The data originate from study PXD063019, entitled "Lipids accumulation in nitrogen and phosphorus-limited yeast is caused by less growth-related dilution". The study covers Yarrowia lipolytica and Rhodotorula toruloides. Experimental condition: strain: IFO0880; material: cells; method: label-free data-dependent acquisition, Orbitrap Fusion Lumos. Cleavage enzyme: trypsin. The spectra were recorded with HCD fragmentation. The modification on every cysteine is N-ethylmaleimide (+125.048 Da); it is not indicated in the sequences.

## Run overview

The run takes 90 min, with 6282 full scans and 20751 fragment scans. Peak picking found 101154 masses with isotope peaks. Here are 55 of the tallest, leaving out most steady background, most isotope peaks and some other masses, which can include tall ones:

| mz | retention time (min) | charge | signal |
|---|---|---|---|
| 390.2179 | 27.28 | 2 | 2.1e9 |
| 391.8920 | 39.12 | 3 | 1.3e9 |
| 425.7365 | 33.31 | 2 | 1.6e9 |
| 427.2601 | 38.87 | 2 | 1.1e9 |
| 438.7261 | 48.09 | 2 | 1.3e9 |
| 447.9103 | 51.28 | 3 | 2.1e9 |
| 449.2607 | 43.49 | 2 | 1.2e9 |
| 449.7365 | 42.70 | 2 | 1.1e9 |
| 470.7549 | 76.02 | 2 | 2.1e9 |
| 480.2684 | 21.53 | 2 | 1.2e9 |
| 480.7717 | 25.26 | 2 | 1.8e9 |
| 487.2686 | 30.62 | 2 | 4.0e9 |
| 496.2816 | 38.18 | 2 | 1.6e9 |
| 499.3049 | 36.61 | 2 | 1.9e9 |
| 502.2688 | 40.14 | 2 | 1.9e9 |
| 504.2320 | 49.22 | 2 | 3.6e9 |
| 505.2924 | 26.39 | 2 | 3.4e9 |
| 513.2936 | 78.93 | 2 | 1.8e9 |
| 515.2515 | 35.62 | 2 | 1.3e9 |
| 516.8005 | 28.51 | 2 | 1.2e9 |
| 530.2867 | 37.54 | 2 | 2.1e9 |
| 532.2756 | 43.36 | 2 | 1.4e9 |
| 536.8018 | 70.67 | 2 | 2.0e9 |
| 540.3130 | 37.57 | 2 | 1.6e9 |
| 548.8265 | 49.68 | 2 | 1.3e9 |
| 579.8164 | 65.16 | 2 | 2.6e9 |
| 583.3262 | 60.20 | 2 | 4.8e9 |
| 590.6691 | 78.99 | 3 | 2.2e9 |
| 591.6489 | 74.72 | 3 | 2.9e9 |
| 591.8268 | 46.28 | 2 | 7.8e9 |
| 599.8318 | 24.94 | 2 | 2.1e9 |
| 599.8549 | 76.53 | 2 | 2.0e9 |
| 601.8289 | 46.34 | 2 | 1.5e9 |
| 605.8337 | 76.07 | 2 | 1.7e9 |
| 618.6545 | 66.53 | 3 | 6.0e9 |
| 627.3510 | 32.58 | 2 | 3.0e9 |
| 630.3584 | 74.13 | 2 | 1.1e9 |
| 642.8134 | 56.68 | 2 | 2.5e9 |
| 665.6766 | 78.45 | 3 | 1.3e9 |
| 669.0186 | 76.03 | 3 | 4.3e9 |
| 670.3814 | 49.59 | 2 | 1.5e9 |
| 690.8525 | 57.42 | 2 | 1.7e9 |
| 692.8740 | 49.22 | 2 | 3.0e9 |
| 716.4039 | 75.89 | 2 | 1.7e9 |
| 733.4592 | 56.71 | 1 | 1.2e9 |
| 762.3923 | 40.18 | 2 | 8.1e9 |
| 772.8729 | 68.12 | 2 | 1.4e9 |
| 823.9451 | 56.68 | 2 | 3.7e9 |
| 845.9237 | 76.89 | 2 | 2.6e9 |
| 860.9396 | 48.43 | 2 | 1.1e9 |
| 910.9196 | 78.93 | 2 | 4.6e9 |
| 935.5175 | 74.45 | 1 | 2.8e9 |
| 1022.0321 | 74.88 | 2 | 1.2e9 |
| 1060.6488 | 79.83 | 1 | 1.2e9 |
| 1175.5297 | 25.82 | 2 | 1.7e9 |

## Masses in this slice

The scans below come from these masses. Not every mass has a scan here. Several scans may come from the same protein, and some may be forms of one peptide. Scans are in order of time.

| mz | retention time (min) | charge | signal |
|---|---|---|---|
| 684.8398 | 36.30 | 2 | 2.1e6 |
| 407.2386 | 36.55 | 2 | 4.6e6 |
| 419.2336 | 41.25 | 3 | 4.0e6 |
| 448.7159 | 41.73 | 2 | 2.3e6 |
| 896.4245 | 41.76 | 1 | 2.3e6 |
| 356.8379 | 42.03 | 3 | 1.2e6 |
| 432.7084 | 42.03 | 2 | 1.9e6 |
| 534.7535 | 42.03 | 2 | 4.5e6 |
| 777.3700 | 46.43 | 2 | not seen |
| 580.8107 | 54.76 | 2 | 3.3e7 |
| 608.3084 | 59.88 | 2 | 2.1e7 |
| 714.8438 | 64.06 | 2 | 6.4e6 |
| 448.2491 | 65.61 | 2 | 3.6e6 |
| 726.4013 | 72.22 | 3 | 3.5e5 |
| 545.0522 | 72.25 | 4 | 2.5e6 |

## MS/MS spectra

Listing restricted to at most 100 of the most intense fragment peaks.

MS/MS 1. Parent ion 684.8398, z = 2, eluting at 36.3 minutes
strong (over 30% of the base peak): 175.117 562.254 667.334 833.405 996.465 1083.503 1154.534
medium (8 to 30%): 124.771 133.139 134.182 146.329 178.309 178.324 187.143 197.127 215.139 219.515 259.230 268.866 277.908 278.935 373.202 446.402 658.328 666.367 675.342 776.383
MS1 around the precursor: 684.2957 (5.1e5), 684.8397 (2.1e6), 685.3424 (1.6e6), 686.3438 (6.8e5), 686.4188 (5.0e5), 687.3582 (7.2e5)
Fragment ions:
175.117  y1
562.254  y5
675.342  y6
776.383  y7
833.405  y8
996.465  y9
1083.503  y10
1154.534  y11
215.139  b2
373.202  b4
197.127  b2-H2O
187.143  a2
Leading candidate: LTASYGTISQGDR
Est. probability: 99%
Source protein: BY PROTMAP: gi|342320351|gb|EGU12292.1| putative Tubulin binding protein [Rhodotorula glutinis ATCC 204091] (FGENESH: predicted gene_18.55, A0A0K3CRB4)

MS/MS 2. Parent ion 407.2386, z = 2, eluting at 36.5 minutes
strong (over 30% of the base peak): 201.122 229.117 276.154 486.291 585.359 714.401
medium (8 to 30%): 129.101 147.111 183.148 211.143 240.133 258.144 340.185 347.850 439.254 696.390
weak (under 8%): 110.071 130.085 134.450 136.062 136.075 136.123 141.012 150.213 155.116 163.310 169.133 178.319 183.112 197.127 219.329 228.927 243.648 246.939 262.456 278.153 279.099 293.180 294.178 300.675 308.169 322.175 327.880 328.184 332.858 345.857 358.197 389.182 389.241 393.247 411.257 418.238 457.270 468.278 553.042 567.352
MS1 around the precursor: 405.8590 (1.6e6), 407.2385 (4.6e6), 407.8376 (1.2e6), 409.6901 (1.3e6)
Fragment ions:
147.111  y1
276.154  y2
389.241  y3
486.291  y4
243.648  y4(2+)
585.359  y5
293.180  y5(2+)
714.401  y6
229.117  b2
328.184  b3
129.101  y1-H2O
130.085  y1-NH3
258.144  y2-H2O
468.278  y4-H2O
567.352  y5-H2O
696.390  y6-H2O
201.122  a2
169.133  int(VP-CO)
183.148  int(PI-CO)
197.127  int(VP)
211.143  int(PI)
322.175  int(PIE-H2O)
340.185  int(PIE)
439.254  int(EVPI)
Leading candidate: VEVPIEK
Est. probability: 99%
Source protein: BY PROTMAP: gi|342320351|gb|EGU12292.1| putative Tubulin binding protein [Rhodotorula glutinis ATCC 204091] (FGENESH: predicted gene_18.55, A0A0K3CRB4)

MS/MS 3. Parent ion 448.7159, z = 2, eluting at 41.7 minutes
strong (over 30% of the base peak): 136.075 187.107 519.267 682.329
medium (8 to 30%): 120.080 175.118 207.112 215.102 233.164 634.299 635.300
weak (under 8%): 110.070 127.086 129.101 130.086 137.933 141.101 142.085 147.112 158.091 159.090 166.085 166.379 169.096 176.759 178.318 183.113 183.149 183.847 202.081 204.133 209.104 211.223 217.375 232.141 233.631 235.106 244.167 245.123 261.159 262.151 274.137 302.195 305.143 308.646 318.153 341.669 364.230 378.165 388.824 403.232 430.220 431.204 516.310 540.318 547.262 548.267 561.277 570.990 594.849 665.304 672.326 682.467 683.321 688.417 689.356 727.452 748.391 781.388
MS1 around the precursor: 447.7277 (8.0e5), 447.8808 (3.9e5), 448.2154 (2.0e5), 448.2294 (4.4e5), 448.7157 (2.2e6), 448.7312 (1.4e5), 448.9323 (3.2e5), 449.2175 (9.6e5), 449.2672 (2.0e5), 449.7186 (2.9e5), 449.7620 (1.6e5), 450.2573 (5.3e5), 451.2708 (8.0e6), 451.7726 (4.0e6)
Fragment ions:
175.118  y1
262.151  y2
519.267  y4
682.329  y5
341.669  y5(2+)
215.102  b2
378.165  b3
158.091  y1-NH3
245.123  y2-NH3
430.220  y3-H2O
431.204  y3-NH3
665.304  y5-NH3
187.107  a2
207.112  int(YA-CO)
235.106  int(YA)
136.075  imm Y
159.090  imm W
Leading candidate: DVYAWSR
Est. probability: 95%
Source protein: Uracil-DNA glycosylase (UNG1, A0A0K3CQ39)

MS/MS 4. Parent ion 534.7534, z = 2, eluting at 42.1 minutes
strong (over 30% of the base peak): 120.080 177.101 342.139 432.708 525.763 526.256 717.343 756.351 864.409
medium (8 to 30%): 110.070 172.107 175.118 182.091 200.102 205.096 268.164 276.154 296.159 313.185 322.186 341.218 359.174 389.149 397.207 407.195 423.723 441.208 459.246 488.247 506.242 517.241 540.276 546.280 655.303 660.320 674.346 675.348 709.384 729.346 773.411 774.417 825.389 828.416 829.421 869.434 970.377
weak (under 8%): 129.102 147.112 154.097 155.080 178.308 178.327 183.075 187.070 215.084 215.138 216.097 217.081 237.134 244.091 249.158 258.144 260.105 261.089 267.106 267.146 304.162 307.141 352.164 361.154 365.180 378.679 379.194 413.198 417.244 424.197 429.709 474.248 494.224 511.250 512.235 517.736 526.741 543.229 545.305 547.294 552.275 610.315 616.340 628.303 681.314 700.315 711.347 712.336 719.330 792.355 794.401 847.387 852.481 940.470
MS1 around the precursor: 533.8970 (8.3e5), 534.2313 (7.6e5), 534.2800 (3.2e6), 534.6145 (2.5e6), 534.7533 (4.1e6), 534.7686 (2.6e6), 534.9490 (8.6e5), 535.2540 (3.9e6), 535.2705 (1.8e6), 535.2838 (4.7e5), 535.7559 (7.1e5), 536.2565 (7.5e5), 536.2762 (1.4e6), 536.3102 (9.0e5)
Fragment ions:
175.118  y1
322.186  y2
459.246  y3
546.280  y4
660.320  y5
717.343  y6
359.174  y6(2+)
864.409  y7
432.708  y7(2+)
506.242  y8(2+)
205.096  b2
352.164  b3
700.315  y6-NH3
847.387  y7-NH3
424.197  y7-NH3(2+)
177.101  a2
110.070  imm H
120.080  imm F
Leading candidate: GFFGNSHFR
Est. probability: 99%
Source protein: Uracil-DNA glycosylase (UNG1, A0A0K3CQ39)
Probably co-isolated: QAITDVVHEG (2+), giving b2 200.102, b3 313.185, y3 342.139, y4 441.208, y5 540.276, y6 655.303, y7 756.351, y8 869.434, y9 940.470

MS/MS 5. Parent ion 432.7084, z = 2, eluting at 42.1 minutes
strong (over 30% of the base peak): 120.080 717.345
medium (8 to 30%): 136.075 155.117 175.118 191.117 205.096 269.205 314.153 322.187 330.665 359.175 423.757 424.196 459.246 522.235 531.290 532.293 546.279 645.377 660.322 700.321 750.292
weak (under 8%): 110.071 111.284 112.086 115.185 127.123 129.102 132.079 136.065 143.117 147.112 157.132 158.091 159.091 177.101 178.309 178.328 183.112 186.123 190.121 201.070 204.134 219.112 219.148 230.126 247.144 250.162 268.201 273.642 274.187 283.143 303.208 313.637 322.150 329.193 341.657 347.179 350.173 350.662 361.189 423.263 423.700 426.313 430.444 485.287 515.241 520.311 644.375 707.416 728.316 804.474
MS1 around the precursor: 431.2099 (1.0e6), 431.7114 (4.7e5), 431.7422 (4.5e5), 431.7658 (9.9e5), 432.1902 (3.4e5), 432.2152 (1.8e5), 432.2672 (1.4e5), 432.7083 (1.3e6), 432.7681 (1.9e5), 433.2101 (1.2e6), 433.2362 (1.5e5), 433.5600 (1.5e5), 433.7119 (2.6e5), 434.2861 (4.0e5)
Compared with scan 4, this peptide measures about 204.09 Da lighter. The two peak together, so the shorter may have broken off the longer in the ion source. Shared peaks include that scan's y1, y2, y3, y4, y5, y6 and y6(2+). Shifted by that mass, divided by the ion's charge: that scan's y7(2+) to 330.665 (y5(2+) here).
Fragment ions:
175.118  y1
322.187  y2
459.246  y3
546.279  y4
273.642  y4(2+)
660.322  y5
330.665  y5(2+)
717.345  y6
359.175  y6(2+)
205.096  b2
158.091  y1-NH3
322.150  y5-NH3(2+)
700.321  y6-NH3
350.173  y6-H2O(2+)
350.662  y6-NH3(2+)
177.101  a2
423.700  prec-H2O(2+)
424.196  prec-NH3(2+)
110.071  imm H
112.086  imm R-NH3
120.080  imm F
Leading candidate: FGNSHFR
Est. probability: 99%
Source protein: Uracil-DNA glycosylase (UNG1, A0A0K3CQ39)

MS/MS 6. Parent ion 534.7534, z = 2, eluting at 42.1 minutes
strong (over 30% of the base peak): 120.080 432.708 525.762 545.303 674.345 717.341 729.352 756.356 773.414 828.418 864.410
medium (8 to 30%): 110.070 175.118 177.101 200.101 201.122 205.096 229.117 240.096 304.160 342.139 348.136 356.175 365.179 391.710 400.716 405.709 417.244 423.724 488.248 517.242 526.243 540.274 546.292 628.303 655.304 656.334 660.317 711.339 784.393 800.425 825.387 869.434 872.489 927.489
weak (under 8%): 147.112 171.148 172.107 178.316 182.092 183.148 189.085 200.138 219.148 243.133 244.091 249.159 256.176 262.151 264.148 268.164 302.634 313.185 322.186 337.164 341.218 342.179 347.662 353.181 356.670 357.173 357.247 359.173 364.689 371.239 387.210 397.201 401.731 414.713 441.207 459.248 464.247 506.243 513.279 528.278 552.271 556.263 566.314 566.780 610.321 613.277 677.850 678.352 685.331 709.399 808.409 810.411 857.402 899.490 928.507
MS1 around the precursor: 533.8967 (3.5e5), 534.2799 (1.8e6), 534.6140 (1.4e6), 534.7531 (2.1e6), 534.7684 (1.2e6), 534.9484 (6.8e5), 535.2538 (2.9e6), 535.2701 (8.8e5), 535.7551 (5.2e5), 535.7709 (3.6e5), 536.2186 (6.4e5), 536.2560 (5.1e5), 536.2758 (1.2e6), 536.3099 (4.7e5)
Same precursor as scan 4 and at about the same time. Shared peaks include that scan's y2, y3, y5, y6, y6(2+), y7, y7(2+) and y8(2+).
Fragment ions:
175.118  y1
322.186  y2
459.248  y3
660.317  y5
717.341  y6
359.173  y6(2+)
864.410  y7
432.708  y7(2+)
506.243  y8(2+)
205.096  b2
177.101  a2
526.243  prec-NH3(2+)
110.070  imm H
120.080  imm F
Leading candidate: GFFGNSHFR
Est. probability: 99%
Source protein: Uracil-DNA glycosylase (UNG1, A0A0K3CQ39)
Probably co-isolated: QAITDVVHEG (2+), giving b2 200.101, b3 313.185, y3 342.139, y4 441.207, y5 540.274, y6 655.304, y8 869.434

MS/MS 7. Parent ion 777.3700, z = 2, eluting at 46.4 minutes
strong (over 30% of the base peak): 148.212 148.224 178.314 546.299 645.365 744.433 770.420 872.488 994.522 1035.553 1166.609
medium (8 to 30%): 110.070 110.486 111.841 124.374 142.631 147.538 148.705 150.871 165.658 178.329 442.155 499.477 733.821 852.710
Fragment ions:
546.299  y6
645.365  y7
744.433  y8
872.488  y9
1035.553  y10
1166.609  y11
Leading candidate: SNGEMYQVVGTAAAR
Est. probability: 90%
Source protein: BY PROTMAP: gi|342320351|gb|EGU12292.1| putative Tubulin binding protein [Rhodotorula glutinis ATCC 204091] (FGENESH: predicted gene_18.55, A0A0K3CRB4)

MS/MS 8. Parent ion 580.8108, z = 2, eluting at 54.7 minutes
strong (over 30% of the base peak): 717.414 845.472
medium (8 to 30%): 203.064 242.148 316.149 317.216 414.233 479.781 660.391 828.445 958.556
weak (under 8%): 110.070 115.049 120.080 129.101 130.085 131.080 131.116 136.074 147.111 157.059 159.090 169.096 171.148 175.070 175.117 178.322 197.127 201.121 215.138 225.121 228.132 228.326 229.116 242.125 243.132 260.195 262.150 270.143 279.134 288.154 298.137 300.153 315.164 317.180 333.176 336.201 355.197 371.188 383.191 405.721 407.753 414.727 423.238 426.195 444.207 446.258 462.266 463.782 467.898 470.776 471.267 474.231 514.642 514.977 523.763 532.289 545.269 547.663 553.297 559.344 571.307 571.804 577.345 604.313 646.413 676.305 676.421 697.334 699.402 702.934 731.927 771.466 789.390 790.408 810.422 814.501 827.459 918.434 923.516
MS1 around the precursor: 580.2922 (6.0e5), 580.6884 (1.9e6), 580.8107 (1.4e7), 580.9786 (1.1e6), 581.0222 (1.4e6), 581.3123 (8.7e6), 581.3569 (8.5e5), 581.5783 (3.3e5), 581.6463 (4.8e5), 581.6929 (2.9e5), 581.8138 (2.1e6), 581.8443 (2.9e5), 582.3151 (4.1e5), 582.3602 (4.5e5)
Fragment ions:
147.111  y1
260.195  y2
317.216  y3
446.258  y4
559.344  y5
660.391  y6
717.414  y7
845.472  y8
423.238  y8(2+)
958.556  y9
479.781  y9(2+)
203.064  b2
316.149  b3
444.207  b4
129.101  y1-H2O
130.085  y1-NH3
699.402  y7-H2O
827.459  y8-H2O
828.445  y8-NH3
414.233  y8-H2O(2+)
414.727  y8-NH3(2+)
470.776  y9-H2O(2+)
471.267  y9-NH3(2+)
298.137  b3-H2O
426.195  b4-H2O
175.070  a2
288.154  a3
571.804  prec-H2O(2+)
197.127  int(TL-H2O)
201.121  int(DL-CO)
215.138  int(TL)
225.121  int(LE-H2O)
229.116  int(DL)
243.132  int(LE)
300.153  int(LEG)
Leading candidate: SDLQGTLEGLK
Est. probability: 99%
Source protein: BY PROTMAP: gi|342320351|gb|EGU12292.1| putative Tubulin binding protein [Rhodotorula glutinis ATCC 204091] (FGENESH: predicted gene_18.55, A0A0K3CRB4)
Probably co-isolated: AGLELMAPDSR (2+), giving y1 175.117, b3 242.148, y2 262.150, b4 371.188, y4 474.231, y5 545.269, y6 676.305, y7 789.390, y8 918.434

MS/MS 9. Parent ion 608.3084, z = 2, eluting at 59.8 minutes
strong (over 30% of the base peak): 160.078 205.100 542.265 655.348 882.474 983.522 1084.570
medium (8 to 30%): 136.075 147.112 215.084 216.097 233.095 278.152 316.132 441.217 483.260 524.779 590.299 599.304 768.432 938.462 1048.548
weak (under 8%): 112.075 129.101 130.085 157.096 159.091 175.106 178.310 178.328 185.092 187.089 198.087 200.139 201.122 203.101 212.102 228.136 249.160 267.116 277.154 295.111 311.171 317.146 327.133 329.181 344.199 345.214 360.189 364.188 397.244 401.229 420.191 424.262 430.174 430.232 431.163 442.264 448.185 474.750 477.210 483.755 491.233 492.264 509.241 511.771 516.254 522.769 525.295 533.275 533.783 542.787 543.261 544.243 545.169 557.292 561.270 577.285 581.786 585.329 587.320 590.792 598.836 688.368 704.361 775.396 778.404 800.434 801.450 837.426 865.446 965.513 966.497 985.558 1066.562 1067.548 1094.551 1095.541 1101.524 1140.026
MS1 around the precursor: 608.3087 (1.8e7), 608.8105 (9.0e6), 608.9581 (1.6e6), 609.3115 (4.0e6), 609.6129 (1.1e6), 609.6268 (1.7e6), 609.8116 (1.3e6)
Fragment ions:
147.112  y1
278.152  y2
441.217  y3
542.265  y4
655.348  y5
768.432  y6
882.474  y7
983.522  y8
492.264  y8(2+)
1084.570  y9
542.787  y9(2+)
233.095  b2
448.185  b4
561.270  b5
775.396  b7
938.462  b8
129.101  y1-H2O
130.085  y1-NH3
865.446  y7-NH3
965.513  y8-H2O
966.497  y8-NH3
483.260  y8-H2O(2+)
483.755  y8-NH3(2+)
1066.562  y9-H2O
1067.548  y9-NH3
533.783  y9-H2O(2+)
215.084  b2-H2O
316.132  b3-H2O
430.174  b4-H2O
431.163  b4-NH3
543.261  b5-H2O
544.243  b5-NH3
205.100  a2
420.191  a4
533.275  a5
599.304  prec-H2O(2+)
175.106  int(TT-CO)
185.092  int(TT-H2O)
198.087  int(TN-H2O)
200.139  int(NI-CO)
203.101  int(TT)
216.097  int(TN)
228.136  int(NI)
267.116  int(YM-CO)
295.111  int(YM)
311.171  int(TNI-H2O)
317.146  int(TTN)
329.181  int(TNI)
430.232  int(TTNI)
442.264  int(TNII)
509.241  int(ITYM)
136.075  imm Y
Leading candidate: MTTNIITYMK
Est. probability: 99%
Source protein: Monooxygenase (AAT19DRAFT_9553, A0A2T0A2H6)

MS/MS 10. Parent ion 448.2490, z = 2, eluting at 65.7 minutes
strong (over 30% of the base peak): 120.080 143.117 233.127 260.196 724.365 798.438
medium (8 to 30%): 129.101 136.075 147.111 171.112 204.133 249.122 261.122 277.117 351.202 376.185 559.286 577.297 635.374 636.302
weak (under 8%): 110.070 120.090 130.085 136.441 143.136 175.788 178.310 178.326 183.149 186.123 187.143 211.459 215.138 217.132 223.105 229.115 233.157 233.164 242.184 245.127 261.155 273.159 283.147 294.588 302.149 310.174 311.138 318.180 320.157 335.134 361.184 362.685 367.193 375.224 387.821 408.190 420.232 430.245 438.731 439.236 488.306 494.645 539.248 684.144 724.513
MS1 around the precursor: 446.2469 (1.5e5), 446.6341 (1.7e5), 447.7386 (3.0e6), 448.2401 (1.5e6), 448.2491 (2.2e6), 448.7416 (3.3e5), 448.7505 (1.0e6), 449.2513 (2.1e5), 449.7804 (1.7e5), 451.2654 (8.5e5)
Fragment ions:
147.111  y1
260.196  y2
375.224  y3
488.306  y4
635.374  y5
798.438  y6
261.122  b2
408.190  b3
636.302  b5
129.101  y1-H2O
130.085  y1-NH3
242.184  y2-H2O
233.127  a2
376.185  int(FLD)
539.248  int(YFLD)
120.080  imm F
136.075  imm Y
Leading candidate: PYFLDLK
Est. probability: 99%
Source protein: Uracil-DNA glycosylase (UNG1, A0A0K3CQ39)

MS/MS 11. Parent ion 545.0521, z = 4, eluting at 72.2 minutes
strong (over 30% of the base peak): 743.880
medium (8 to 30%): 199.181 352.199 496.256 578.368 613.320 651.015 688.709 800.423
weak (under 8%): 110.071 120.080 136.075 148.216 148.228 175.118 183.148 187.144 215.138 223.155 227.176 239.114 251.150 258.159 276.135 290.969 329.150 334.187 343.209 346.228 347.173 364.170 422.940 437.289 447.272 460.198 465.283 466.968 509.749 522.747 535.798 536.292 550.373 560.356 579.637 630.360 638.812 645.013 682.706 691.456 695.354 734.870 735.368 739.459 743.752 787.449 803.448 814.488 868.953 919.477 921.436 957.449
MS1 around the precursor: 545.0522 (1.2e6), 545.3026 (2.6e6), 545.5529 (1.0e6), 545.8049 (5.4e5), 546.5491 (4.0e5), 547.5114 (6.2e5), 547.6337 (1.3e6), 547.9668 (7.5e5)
Fragment ions:
175.118  y1
460.198  y3
957.449  y8
638.812  y10(2+)
695.354  y11(2+)
743.880  y12(2+)
496.256  y12(3+)
800.423  y13(2+)
868.953  y14(2+)
579.637  y14(3+)
919.477  y15(2+)
613.320  y15(3+)
651.015  y16(3+)
688.709  y17(3+)
227.176  b2
578.368  b5
691.456  b6
346.228  b6(2+)
734.870  y12-H2O(2+)
735.368  y12-NH3(2+)
560.356  b5-H2O
199.181  a2
550.373  a5
187.144  int(LT-CO)
215.138  int(LT)
223.155  int(HI-CO)
239.114  int(TH)
251.150  int(HI)
334.187  int(LTH-H2O)
352.199  int(LTH)
465.283  int(LLTH)
110.071  imm H
136.075  imm Y
Leading candidate: ILLTHIPLYRPEGTLCGR
Est. probability: 99%
Source protein: Metallo-dependent phosphatase-like protein (AAT19DRAFT_11761, A0A2S9ZWI1)

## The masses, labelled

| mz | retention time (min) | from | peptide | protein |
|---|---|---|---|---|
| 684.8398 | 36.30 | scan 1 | LTASYGTISQGDR | BY PROTMAP: gi|342320351|gb|EGU12292.1| putative Tubulin binding protein [Rhodotorula glutinis ATCC 204091] (A0A0K3CRB4) |
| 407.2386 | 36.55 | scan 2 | VEVPIEK | BY PROTMAP: gi|342320351|gb|EGU12292.1| putative Tubulin binding protein [Rhodotorula glutinis ATCC 204091] (A0A0K3CRB4) |
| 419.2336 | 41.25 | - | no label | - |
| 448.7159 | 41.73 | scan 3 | DVYAWSR | UNG1 |
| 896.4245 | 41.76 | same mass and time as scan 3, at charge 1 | DVYAWSR | UNG1 |
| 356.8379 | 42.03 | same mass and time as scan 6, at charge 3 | GFFGNSHFR | UNG1 |
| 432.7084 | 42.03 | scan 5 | FGNSHFR | UNG1 |
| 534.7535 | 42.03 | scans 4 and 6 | GFFGNSHFR | UNG1 |
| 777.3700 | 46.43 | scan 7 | SNGEMYQVVGTAAAR | BY PROTMAP: gi|342320351|gb|EGU12292.1| putative Tubulin binding protein [Rhodotorula glutinis ATCC 204091] (A0A0K3CRB4) |
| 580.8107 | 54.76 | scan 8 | SDLQGTLEGLK | BY PROTMAP: gi|342320351|gb|EGU12292.1| putative Tubulin binding protein [Rhodotorula glutinis ATCC 204091] (A0A0K3CRB4) |
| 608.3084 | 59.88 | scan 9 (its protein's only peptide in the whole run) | MTTNIITYMK | Monooxygenase (A0A2T0A2H6) (rests on one peptide) |
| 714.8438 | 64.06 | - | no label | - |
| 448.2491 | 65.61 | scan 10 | PYFLDLK | UNG1 |
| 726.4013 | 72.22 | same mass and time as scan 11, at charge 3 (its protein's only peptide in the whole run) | ILLTHIPLYRPEGTLCGR | Metallo-dependent phosphatase-like protein (A0A2S9ZWI1) (rests on one peptide) |
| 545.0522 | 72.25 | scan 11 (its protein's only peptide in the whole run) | ILLTHIPLYRPEGTLCGR | Metallo-dependent phosphatase-like protein (A0A2S9ZWI1) (rests on one peptide) |

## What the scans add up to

- Scans 1, 2, 7 and 8: 4 peptides of BY PROTMAP: gi|342320351|gb|EGU12292.1| putative Tubulin binding protein [Rhodotorula glutinis ATCC 204091] (FGENESH: predicted gene_18.55, A0A0K3CRB4). These scans cover residues 273-287, 519-529, 1096-1102 and 1295-1307 of its 2701 residues.
- Scans 3, 4, 5, 6 and 10: 4 peptides of Uracil-DNA glycosylase (UNG1, A0A0K3CQ39). These scans cover residues 115-121, 148-154 and 306-314 of its 351 residues.